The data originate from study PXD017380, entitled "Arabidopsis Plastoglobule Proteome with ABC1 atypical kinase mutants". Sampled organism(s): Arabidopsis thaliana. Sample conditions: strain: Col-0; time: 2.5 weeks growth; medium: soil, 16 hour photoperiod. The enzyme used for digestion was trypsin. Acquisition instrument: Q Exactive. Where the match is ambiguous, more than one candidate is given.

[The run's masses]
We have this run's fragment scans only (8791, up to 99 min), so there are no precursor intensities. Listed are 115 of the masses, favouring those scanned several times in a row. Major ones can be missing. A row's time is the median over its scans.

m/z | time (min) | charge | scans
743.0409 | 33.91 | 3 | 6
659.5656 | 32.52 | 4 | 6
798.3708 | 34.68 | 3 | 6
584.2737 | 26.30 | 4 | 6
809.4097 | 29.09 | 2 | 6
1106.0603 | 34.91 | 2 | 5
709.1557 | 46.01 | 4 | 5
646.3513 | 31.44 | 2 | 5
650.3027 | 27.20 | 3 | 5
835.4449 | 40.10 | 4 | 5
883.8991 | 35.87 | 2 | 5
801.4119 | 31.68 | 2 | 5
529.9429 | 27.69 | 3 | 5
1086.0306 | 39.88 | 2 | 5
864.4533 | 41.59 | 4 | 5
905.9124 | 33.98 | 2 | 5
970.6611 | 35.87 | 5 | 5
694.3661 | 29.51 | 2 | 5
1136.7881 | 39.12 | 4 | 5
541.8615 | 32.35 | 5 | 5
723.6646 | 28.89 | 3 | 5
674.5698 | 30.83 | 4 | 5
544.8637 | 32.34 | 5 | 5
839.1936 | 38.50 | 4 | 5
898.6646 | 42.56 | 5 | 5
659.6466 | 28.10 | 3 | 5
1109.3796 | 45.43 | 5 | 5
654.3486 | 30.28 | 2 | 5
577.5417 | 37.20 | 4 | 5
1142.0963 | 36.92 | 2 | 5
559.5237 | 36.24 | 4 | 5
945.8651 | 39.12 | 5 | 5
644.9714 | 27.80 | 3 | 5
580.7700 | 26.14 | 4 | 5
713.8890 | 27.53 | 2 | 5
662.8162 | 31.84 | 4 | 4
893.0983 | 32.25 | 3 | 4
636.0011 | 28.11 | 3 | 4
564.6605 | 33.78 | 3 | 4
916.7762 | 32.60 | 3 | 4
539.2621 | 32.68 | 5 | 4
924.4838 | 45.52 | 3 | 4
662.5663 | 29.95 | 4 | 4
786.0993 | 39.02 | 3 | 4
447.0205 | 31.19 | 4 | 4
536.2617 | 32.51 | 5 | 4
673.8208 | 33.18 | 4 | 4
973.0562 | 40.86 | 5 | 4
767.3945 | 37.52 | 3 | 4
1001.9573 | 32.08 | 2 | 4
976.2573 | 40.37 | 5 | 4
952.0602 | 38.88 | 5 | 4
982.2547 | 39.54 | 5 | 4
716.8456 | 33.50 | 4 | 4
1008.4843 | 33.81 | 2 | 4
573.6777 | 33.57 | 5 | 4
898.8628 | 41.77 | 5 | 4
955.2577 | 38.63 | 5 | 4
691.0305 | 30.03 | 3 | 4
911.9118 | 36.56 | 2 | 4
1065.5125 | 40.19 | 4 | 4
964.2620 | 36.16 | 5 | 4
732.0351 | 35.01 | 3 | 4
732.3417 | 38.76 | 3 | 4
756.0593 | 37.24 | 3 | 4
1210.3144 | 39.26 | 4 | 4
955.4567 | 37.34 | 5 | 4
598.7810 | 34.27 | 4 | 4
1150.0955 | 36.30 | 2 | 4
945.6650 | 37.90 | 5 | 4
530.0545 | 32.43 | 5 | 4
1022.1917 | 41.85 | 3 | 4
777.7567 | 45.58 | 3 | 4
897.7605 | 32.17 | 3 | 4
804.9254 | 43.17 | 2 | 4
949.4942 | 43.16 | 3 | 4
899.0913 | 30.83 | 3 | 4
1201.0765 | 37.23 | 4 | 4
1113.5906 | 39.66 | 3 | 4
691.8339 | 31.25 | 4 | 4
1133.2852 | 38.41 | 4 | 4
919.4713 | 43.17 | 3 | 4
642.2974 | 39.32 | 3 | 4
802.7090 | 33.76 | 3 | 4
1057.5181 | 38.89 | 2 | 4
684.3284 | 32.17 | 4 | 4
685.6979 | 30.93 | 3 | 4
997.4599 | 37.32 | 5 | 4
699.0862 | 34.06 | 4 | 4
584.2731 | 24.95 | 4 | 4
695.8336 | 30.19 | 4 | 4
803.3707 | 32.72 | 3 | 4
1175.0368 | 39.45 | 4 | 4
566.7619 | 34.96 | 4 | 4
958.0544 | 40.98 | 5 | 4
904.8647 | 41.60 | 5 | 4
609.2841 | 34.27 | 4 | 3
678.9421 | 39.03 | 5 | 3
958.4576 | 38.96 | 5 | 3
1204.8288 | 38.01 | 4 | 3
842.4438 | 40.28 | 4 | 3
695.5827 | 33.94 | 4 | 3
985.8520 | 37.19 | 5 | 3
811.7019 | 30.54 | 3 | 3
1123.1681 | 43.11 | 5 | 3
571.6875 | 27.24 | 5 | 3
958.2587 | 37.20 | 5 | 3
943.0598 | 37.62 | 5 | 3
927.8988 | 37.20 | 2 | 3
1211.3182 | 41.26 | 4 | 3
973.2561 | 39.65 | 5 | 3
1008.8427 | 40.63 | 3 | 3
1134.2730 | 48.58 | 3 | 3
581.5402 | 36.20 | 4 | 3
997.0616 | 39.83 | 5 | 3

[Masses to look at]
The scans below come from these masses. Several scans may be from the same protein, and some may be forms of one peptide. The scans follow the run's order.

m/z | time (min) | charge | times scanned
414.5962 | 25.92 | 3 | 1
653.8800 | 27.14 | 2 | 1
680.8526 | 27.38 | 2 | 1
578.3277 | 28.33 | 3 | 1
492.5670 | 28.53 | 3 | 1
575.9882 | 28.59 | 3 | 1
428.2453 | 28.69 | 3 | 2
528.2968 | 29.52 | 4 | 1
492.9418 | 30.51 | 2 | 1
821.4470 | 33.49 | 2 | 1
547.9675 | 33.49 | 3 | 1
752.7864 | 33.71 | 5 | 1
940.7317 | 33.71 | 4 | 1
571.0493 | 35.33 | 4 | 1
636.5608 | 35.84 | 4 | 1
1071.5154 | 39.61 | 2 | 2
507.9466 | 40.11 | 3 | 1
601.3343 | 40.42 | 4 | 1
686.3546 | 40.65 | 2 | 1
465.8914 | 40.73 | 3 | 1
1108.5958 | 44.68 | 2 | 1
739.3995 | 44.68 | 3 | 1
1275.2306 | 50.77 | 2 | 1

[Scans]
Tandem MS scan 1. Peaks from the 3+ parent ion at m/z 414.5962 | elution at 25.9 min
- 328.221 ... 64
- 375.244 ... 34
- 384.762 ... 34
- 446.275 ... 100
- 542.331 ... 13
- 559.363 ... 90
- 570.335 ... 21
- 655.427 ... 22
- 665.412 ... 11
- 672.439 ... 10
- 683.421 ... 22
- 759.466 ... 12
Interpretation: RKTPSILALSR - 90%
Source protein: Transketolase-1, chloroplastic (TKL-1, Q8RWV0)
Assigned peaks:
- y4+, 446.275
- y5-NH3+, 542.331
- y5+, 559.363
- b5+, 570.335
- a6+, 655.427
- b6-H2O+, 665.412
- y6+, 672.439
- b6+, 683.421
- y7+, 759.466

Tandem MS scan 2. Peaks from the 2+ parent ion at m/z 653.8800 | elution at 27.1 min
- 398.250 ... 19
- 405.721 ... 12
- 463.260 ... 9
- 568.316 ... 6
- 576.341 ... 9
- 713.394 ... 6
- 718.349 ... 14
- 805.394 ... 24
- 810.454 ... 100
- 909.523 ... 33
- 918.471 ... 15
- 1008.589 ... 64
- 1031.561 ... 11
Interpretation: NAIVVPHIASASK - 99%
Source protein: Glycerate dehydrogenase HPR, peroxisomal (HPR, Q9C9W5)
Assigned peaks:
- b4+, 398.250
- y8++, 405.721
- y5+, 463.260
- y6+, 576.341
- y7+, 713.394
- y8+, 810.454
- y9+, 909.523
- y10+, 1008.589

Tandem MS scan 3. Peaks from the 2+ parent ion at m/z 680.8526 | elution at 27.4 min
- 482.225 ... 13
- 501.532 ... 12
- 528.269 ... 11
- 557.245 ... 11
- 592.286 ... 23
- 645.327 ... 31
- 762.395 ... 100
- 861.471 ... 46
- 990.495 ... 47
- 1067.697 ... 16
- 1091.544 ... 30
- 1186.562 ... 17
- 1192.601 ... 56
Interpretation: APTTEVGLATAC(+71.04)R - 70%
Source protein: Tocopherol cyclase, chloroplastic (VTE1, Q94FY7), if the peptide is right
Assigned peaks:
- b5-H2O+, 482.225
- internal-PTTEV, 528.269
- y5+, 592.286
- y12++, 645.327
- y7+, 762.395
- y8+, 861.471
- y9+, 990.495
- y10+, 1091.544
- b12+, 1186.562
- y11+, 1192.601

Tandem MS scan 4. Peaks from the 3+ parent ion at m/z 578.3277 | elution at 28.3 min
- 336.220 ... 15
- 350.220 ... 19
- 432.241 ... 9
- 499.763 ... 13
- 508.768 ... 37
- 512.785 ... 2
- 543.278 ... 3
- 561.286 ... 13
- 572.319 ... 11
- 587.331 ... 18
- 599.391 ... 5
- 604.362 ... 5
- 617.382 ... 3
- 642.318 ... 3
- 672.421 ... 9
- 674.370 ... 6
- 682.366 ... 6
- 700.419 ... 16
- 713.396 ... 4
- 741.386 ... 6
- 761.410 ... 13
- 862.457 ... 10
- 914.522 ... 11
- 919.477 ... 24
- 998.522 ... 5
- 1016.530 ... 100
Interpretation: QKLPHLPGTSIEGVEK - 99%
Source protein: Transketolase-1, chloroplastic (TKL-1, Q8RWV0)
Assigned peaks:
- b6-H2O++, 350.220
- y4+, 432.241
- y10-H2O++, 499.763
- y10++, 508.768
- y5-H2O+, 543.278
- y5+, 561.286
- precursor-H2O+++, 572.319
- b5-NH3+, 587.331
- b5+, 604.362
- y6+, 674.370
- y13++, 682.366
- b6-NH3+, 700.419
- y7+, 761.410
- y8+, 862.457
- y9+, 919.477
- y10-H2O+, 998.522
- y10+, 1016.530

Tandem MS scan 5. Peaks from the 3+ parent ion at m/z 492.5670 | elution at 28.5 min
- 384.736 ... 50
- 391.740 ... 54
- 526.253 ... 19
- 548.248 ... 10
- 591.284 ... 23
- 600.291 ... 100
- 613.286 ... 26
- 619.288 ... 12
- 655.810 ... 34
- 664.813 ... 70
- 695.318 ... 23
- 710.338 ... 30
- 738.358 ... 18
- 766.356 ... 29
Interpretation: FEFRDAPSYSEK - 99%
Source protein: Tocopherol cyclase, chloroplastic (VTE1, Q94FY7)
Assigned peaks:
- y4+, 526.253
- b9-H2O++, 548.248
- y10-H2O++, 591.284
- y10++, 600.291
- y5+, 613.286
- y11-H2O++, 655.810
- y11++, 664.813
- b5+, 695.318
- y6+, 710.338
- a6+, 738.358
- b6+, 766.356

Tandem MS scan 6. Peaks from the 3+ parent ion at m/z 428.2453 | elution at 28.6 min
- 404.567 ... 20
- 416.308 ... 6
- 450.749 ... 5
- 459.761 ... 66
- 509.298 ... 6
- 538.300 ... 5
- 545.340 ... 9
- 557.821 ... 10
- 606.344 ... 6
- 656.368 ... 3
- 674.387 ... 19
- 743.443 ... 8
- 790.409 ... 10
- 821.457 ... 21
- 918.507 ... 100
Interpretation: APPVPFEEIRK - 99%
Source protein: Uncharacterized aarF domain-containing protein kinase At5g05200, chloroplastic (At5g05200, Q9ASX5)
Assigned peaks:
- y10+++, 404.567
- y3+, 416.308
- y7-H2O++, 450.749
- y7++, 459.761
- y8++, 509.298
- y4+, 545.340
- y9++, 557.821
- y10++, 606.344
- y5-H2O+, 656.368
- y5+, 674.387
- y6+, 821.457
- y7+, 918.507

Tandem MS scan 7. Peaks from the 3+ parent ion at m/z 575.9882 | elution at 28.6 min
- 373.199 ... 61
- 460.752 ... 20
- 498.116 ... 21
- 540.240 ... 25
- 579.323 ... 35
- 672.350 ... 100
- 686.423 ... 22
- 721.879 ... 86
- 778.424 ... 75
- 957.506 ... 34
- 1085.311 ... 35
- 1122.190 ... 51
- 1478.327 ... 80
Interpretation: AVLVGESIVKQNDPEK - 90%
Source protein: Indole-3-glycerol phosphate synthase, chloroplastic (IGPS, P49572)
Assigned peaks:
- y10++, 579.323
- y12++, 672.350
- y13++, 721.879
- y14++, 778.424
- y8+, 957.506

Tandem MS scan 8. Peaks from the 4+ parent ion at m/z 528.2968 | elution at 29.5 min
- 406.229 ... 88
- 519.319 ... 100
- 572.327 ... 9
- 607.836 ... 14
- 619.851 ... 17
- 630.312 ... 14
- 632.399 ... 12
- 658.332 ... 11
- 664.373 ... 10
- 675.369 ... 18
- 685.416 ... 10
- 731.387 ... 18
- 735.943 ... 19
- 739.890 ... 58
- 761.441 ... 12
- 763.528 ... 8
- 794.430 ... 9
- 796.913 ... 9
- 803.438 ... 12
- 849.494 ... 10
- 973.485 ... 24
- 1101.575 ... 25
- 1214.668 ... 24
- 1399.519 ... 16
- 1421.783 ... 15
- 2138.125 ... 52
Interpretation: TYLKTNKPQFQEIIASTK - 90%
Source protein: ATP synthase subunit alpha, chloroplastic (atpA, P56757)
Assigned peaks:
- y4+, 406.229
- y5+, 519.319
- y6+, 632.399
- b11++, 675.369
- b12-NH3++, 731.387
- b12++, 739.890
- y7+, 761.441
- y14-NH3++, 794.430
- b7+, 849.494

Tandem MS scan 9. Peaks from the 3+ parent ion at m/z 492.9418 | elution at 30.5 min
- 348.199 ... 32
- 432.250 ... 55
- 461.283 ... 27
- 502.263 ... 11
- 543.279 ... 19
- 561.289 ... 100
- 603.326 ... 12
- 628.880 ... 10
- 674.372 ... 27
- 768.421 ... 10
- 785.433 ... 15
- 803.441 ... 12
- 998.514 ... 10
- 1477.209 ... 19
Relative to scan 4, the neutral mass is about 256.16 Da lighter. Recurring here: that scan's y4+, y5+ and y6+. Shifted by that mass: scan 4's b5+ to 348.199 (b3+ here).
Interpretation: LPHLPGTSIEGVEK - 90%
Source protein: Transketolase-1, chloroplastic (TKL-1, Q8RWV0)
Assigned peaks:
- b3+, 348.199
- y4+, 432.250
- b4+, 461.283
- y5-H2O+, 543.279
- y5+, 561.289
- internal-PHLPGT, 603.326
- y6+, 674.372
- b8-H2O+, 785.433
- b8+, 803.441
- y10-H2O+, 998.514

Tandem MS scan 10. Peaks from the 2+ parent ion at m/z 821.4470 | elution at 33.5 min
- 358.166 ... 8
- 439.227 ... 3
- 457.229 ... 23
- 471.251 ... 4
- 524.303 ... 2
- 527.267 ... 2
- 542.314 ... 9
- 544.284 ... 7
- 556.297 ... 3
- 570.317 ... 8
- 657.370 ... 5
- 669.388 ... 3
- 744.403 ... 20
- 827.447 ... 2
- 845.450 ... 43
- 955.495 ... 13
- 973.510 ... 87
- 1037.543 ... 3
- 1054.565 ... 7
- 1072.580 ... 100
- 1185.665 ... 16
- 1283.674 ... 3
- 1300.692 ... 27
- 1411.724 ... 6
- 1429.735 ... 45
Interpretation: LVEDIVQTSINTGPR - 99%
Source protein: Uncharacterized aarF domain-containing protein kinase At5g05200, chloroplastic (At5g05200, Q9ASX5)
Assigned peaks:
- internal-EDI, 358.166
- b4+, 457.229
- y5+, 544.284
- b5+, 570.317
- y6+, 657.370
- b6+, 669.388
- y7+, 744.403
- y8-H2O+, 827.447
- y8+, 845.450
- y9-H2O+, 955.495
- y9+, 973.510
- y10-H2O+, 1054.565
- y10+, 1072.580
- y11+, 1185.665
- y12-NH3+, 1283.674
- y12+, 1300.692
- y13-H2O+, 1411.724
- y13+, 1429.735

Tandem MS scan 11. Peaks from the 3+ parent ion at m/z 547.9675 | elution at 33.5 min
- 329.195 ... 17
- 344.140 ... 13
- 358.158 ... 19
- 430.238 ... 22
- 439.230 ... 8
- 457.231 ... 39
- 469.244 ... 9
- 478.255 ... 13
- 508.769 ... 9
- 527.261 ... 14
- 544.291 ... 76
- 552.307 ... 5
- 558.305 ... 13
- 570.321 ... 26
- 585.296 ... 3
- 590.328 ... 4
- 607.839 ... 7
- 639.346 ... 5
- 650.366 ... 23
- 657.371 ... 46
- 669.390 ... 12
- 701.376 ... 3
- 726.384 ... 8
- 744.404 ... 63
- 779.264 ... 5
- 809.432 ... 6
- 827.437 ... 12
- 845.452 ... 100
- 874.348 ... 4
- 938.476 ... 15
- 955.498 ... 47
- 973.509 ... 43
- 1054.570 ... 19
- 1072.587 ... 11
Same neutral mass as scan 10, in a different charge state and at about the same time. The peaks in common include that scan's b5+, b6+, y5+, y6+, y7+, y8+, y9+ and y10+.
Interpretation: LVEDIVQTSINTGPR - 99%
Source protein: Uncharacterized aarF domain-containing protein kinase At5g05200, chloroplastic (At5g05200, Q9ASX5)
Assigned peaks:
- y3+, 329.195
- y4+, 430.238
- b4-H2O+, 439.230
- b4+, 457.231
- y9-H2O++, 478.255
- y5-NH3+, 527.261
- y5+, 544.291
- b5-H2O+, 552.307
- b5+, 570.321
- y6+, 657.371
- b6+, 669.390
- y7-H2O+, 726.384
- y7+, 744.404
- y8-H2O+, 827.437
- y8+, 845.452
- y9-H2O+, 955.498
- y9+, 973.509
- y10-H2O+, 1054.570
- y10+, 1072.587

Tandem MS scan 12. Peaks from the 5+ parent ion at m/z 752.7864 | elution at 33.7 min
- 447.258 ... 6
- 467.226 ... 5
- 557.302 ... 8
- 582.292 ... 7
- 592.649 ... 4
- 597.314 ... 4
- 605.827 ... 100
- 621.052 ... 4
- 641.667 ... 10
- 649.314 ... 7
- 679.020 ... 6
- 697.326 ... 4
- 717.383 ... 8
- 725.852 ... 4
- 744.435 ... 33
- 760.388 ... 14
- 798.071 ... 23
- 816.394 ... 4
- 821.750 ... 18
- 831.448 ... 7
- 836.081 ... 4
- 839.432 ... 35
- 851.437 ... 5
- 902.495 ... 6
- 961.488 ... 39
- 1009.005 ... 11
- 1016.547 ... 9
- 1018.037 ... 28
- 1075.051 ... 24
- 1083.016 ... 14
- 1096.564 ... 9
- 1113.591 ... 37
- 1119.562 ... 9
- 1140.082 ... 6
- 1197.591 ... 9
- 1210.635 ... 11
Interpretation: VKGYPIWHDPNRVDPFLNENASPPNASPSIVNSK - 90%
Source protein: Glycerate dehydrogenase HPR, peroxisomal (HPR, Q9C9W5)
Assigned peaks:
- y4+, 447.258
- internal-PPNAS, 467.226
- y11++, 557.302
- b10++, 597.314
- y12++, 605.827
- internal-PIWHD, 649.314
- b17+++, 679.020
- y7+, 744.435
- b20+++, 798.071
- b21+++, 821.750
- y8+, 831.448
- b14++, 839.432
- y9+, 902.495
- b16++, 961.488
- y10+, 1016.547
- b17++, 1018.037
- b18++, 1075.051
- b9+, 1096.564
- y11+, 1113.591
- y22-H2O++, 1140.082
- y12+, 1210.635

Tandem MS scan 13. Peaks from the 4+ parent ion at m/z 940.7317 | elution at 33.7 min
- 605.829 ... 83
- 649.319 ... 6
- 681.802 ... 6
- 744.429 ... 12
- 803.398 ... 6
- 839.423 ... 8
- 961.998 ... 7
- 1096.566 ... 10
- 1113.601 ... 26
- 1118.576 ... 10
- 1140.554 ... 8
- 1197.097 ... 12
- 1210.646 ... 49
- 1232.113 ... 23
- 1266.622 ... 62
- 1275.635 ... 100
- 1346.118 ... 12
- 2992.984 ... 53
Same neutral mass as scan 12, in a different charge state and at about the same time. Shared peaks include scan 12's b9+, b14++, y7+, y11+, y12+ and y12++.
Interpretation: VKGYPIWHDPNRVDPFLNENASPPNASPSIVNSK - 60%
Source protein: Glycerate dehydrogenase HPR, peroxisomal (HPR, Q9C9W5), if the peptide is right
Assigned peaks:
- y12++, 605.829
- y7+, 744.429
- b14++, 839.423
- b9+, 1096.566
- y11+, 1113.601
- y22-NH3++, 1140.554
- y12+, 1210.646
- b21++, 1232.113
- b22-H2O++, 1266.622
- b22++, 1275.635

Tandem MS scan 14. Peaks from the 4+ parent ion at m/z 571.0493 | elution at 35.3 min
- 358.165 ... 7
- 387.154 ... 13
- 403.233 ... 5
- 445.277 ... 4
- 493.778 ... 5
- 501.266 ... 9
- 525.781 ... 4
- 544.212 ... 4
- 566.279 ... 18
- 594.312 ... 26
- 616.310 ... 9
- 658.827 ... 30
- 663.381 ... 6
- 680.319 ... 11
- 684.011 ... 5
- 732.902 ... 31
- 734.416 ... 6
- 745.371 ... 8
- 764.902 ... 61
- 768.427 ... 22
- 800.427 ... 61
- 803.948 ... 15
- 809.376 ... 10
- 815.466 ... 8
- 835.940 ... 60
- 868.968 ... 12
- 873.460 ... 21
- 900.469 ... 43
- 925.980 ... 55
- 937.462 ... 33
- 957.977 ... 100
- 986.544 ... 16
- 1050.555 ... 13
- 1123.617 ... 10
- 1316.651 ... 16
Interpretation: GPVIDEAALVEHLKENPM(+15.99)FR - 99%
Source protein: Glycerate dehydrogenase HPR, peroxisomal (HPR, Q9C9W5)
Assigned peaks:
- internal-IDE, 358.165
- internal-DEAA, 387.154
- y8-CH4SO++, 493.778
- y8++, 525.781
- y4+, 566.279
- y9++, 594.312
- b12++, 616.310
- y10++, 658.827
- y5+, 680.319
- y12-CH4SO++, 732.902
- y6-CH4SO+, 745.371
- y12++, 764.902
- y13-CH4SO++, 768.427
- y13++, 800.427
- y14-CH4SO++, 803.948
- y6+, 809.376
- y14++, 835.940
- y7-CH4SO+, 873.460
- y15++, 900.469
- y16-CH4SO++, 925.980
- y7+, 937.462
- y16++, 957.977
- y8-CH4SO+, 986.544
- y8+, 1050.555
- y10+, 1316.651

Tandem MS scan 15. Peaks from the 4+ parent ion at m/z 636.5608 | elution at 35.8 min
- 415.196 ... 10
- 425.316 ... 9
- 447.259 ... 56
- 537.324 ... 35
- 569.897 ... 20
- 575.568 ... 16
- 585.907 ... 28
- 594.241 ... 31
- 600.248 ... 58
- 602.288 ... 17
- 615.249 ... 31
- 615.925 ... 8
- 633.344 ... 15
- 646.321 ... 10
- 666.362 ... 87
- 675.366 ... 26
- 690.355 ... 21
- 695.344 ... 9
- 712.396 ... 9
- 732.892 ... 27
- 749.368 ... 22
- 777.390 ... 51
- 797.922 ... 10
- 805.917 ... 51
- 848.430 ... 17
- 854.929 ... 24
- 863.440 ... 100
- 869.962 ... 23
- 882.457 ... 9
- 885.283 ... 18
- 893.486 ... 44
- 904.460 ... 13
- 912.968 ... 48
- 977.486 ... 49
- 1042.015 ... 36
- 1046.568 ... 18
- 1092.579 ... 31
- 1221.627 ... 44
Interpretation: ESMLEEVDFNKEAQNIESFKR - 99%
Source protein: Uncharacterized aarF domain-containing protein kinase At5g05200, chloroplastic (At5g05200, Q9ASX5)
Assigned peaks:
- y4+, 537.324
- y5+, 666.362
- y11++, 675.366
- y13++, 805.917
- y14-NH3++, 854.929
- y14++, 863.440
- y7+, 893.486
- y15-NH3++, 904.460
- y15++, 912.968
- y16++, 977.486
- y17++, 1042.015
- y9+, 1092.579
- y10+, 1221.627

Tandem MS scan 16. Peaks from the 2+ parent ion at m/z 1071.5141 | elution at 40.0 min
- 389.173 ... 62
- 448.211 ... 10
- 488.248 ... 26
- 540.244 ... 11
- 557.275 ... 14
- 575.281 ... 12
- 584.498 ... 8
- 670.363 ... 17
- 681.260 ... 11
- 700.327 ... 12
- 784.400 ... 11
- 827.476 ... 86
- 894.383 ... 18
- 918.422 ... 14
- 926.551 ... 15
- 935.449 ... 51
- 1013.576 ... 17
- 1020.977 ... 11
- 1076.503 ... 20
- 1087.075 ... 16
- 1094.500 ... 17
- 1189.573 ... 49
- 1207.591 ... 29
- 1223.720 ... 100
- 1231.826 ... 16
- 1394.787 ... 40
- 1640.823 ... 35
Interpretation: no confident match

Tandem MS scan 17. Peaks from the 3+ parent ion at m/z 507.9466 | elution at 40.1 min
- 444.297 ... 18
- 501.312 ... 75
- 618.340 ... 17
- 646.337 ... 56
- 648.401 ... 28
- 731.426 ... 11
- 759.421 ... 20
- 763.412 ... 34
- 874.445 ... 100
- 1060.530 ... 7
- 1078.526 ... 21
Interpretation: DGRIGFLDFGIVGR - 90%
Source protein: Uncharacterized aarF domain-containing protein kinase At5g05200, chloroplastic (At5g05200, Q9ASX5)
Assigned peaks:
- y4+, 444.297
- y5+, 501.312
- a6+, 618.340
- b6+, 646.337
- a7+, 731.426
- b7+, 759.421
- y7+, 763.412
- b8+, 874.445
- b10-H2O+, 1060.530
- b10+, 1078.526

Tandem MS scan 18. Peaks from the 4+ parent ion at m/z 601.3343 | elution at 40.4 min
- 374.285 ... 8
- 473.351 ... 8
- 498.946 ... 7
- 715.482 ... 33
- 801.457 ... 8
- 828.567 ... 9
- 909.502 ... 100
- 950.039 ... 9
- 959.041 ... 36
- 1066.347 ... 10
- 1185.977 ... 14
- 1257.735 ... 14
Interpretation: GLSDLVTDTDKASEAAILEVVKK - 90%
Source protein: Phosphatase IMPL1, chloroplastic (IMPL1, Q94F00)
Assigned peaks:
- y3+, 374.285
- y4+, 473.351
- y6+, 715.482
- y15++, 801.457
- y7+, 828.567
- y17++, 909.502
- y18-H2O++, 950.039
- y18++, 959.041
- y12+, 1257.735

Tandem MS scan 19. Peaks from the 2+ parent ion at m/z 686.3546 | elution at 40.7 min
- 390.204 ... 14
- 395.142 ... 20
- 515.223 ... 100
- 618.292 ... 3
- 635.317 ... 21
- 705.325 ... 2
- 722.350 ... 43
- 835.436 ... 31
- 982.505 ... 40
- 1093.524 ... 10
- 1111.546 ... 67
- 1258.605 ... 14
Interpretation: IFEFLSPEFSR - 99%
Source protein: Uncharacterized aarF domain-containing protein kinase At5g05200, chloroplastic (At5g05200, Q9ASX5)
Assigned peaks:
- b3+, 390.204
- y5-NH3+, 618.292
- y5+, 635.317
- y6-NH3+, 705.325
- y6+, 722.350
- y7+, 835.436
- y8+, 982.505
- y9+, 1111.546

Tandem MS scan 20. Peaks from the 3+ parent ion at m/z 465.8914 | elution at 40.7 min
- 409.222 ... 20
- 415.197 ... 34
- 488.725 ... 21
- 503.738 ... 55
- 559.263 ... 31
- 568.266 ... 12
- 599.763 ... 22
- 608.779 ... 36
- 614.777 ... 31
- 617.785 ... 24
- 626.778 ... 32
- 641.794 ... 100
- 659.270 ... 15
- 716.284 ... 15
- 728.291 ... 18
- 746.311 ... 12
Interpretation: IFEFLSPEFSR with an aluminium ion in place of three protons (+23.958 Da) (unlocalised) - 90%
Source protein: Uncharacterized aarF domain-containing protein kinase At5g05200, chloroplastic (At5g05200, Q9ASX5)
Assigned peaks:
- y3+, 409.222
- y8++, 503.738
- y10++, 641.794
- y6+, 746.311

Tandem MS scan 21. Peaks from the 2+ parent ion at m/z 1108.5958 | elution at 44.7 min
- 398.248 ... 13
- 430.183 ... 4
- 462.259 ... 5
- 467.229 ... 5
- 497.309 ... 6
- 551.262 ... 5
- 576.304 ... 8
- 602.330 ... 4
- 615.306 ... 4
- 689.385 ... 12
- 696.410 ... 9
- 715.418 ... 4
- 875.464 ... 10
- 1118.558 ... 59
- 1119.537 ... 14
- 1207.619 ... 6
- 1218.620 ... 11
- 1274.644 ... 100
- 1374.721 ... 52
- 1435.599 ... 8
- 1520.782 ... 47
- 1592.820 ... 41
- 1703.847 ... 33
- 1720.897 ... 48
Interpretation: LVQGVQAFVGVGGEWLNDLSK - 90%
Source protein: Uncharacterized aarF domain-containing protein kinase At5g05200, chloroplastic (At5g05200, Q9ASX5)
Assigned peaks:
- b4+, 398.248
- y4+, 462.259
- b5+, 497.309
- y10-NH3++, 551.262
- y5+, 576.304
- y6+, 689.385
- b7+, 696.410
- y7+, 875.464
- y10+, 1118.558
- y12+, 1274.644
- y14+, 1520.782

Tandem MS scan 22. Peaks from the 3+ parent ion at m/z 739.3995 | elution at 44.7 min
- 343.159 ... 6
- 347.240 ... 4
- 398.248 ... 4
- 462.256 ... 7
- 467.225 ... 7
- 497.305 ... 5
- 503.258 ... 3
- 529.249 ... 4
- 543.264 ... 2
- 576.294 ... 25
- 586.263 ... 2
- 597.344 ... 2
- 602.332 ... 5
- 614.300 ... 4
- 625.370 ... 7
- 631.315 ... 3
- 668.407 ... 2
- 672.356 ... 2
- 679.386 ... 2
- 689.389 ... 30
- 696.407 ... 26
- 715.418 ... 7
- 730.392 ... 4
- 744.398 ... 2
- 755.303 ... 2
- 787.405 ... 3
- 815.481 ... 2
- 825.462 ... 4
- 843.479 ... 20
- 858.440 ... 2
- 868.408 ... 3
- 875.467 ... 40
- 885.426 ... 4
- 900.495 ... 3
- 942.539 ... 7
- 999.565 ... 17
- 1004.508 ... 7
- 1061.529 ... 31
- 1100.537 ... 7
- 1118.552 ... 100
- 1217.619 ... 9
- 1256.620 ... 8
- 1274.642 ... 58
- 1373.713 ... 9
Same neutral mass as scan 21, at another charge and at about the same time. Shared peaks include that scan's b5+, b7+, y4+, y5+, y6+, y7+, y10+ and y12+.
Interpretation: LVQGVQAFVGVGGEWLNDLSK - 99%
Source protein: Uncharacterized aarF domain-containing protein kinase At5g05200, chloroplastic (At5g05200, Q9ASX5)
Assigned peaks:
- y4+, 462.256
- b5+, 497.305
- y5+, 576.294
- b6+, 625.370
- a7+, 668.407
- y6-NH3+, 672.356
- b7-NH3+, 679.386
- y6+, 689.389
- b7+, 696.407
- y15-H2O++, 787.405
- a8+, 815.481
- b8-H2O+, 825.462
- b8+, 843.479
- y7-NH3+, 858.440
- y7+, 875.467
- b9+, 942.539
- b10+, 999.565
- y8+, 1004.508
- y9+, 1061.529
- y10-H2O+, 1100.537
- y10+, 1118.552
- y11+, 1217.619
- y12-H2O+, 1256.620
- y12+, 1274.642
- y13+, 1373.713

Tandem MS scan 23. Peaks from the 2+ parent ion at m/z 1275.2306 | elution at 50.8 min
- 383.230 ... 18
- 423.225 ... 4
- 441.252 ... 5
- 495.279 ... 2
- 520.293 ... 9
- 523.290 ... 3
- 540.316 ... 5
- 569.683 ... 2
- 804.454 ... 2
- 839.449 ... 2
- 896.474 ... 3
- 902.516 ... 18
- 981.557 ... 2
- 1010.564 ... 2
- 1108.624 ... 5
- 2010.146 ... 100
Interpretation: QALQVPLDLESALGLVPFFKPPGL - 60%
Source protein: Tocopherol cyclase, chloroplastic (VTE1, Q94FY7), if the peptide is right
Assigned peaks:
- y4+, 383.230
- b4+, 441.252
- internal-PFFK, 520.293
- b5-NH3+, 523.290
- b5+, 540.316
- y8+, 902.516
- y19+, 2010.146

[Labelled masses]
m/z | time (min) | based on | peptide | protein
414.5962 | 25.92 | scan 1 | RKTPSILALSR | TKL-1
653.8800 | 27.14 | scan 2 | NAIVVPHIASASK | HPR
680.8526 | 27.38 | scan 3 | APTTEVGLATAC(+71.04)R (uncertain) | VTE1, if the peptide is right
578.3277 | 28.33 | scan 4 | QKLPHLPGTSIEGVEK | TKL-1
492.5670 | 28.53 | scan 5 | FEFRDAPSYSEK | VTE1
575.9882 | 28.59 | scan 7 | AVLVGESIVKQNDPEK | IGPS
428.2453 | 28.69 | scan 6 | APPVPFEEIRK | At5g05200
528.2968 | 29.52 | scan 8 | TYLKTNKPQFQEIIASTK | atpA
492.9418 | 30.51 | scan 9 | LPHLPGTSIEGVEK | TKL-1
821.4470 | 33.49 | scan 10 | LVEDIVQTSINTGPR | At5g05200
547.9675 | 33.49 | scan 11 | LVEDIVQTSINTGPR | At5g05200
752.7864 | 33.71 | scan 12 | VKGYPIWHDPNRVDPFLNENASPPNASPSIVNSK | HPR
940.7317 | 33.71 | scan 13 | VKGYPIWHDPNRVDPFLNENASPPNASPSIVNSK (uncertain) | HPR, if the peptide is right
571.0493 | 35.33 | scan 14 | GPVIDEAALVEHLKENPM(+15.99)FR | HPR
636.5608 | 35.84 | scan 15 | ESMLEEVDFNKEAQNIESFKR | At5g05200
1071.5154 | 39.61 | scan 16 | unassigned | -
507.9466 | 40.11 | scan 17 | DGRIGFLDFGIVGR | At5g05200
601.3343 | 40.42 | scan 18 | GLSDLVTDTDKASEAAILEVVKK | IMPL1
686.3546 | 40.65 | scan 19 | IFEFLSPEFSR | At5g05200
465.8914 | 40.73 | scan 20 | IFEFLSPEFSR, carrying an aluminium ion in place of three protons (+23.958 Da) at an undetermined site | At5g05200
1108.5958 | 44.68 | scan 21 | LVQGVQAFVGVGGEWLNDLSK | At5g05200
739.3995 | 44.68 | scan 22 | LVQGVQAFVGVGGEWLNDLSK | At5g05200
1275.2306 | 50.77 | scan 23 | QALQVPLDLESALGLVPFFKPPGL (uncertain) | VTE1, if the peptide is right

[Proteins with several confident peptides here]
- Scans 1, 4 and 9: 3 peptides of Transketolase-1, chloroplastic (TKL-1, Q8RWV0). These scans cover residues 588-614 of its 741 residues.
- Scans 2, 12 and 14: 3 peptides of Glycerate dehydrogenase HPR, peroxisomal (HPR, Q9C9W5). These scans cover residues 274-293, 314-326 and 344-377 of its 386 residues. Scan 13 may belong here too.
- Scans 6, 10, 11, 15, 17, 19, 20, 21 and 22: 6 peptides of Uncharacterized aarF domain-containing protein kinase At5g05200, chloroplastic (At5g05200, Q9ASX5). These scans cover residues 68-82, 87-107, 169-179, 247-257, 269-289 and 373-386 of its 540 residues.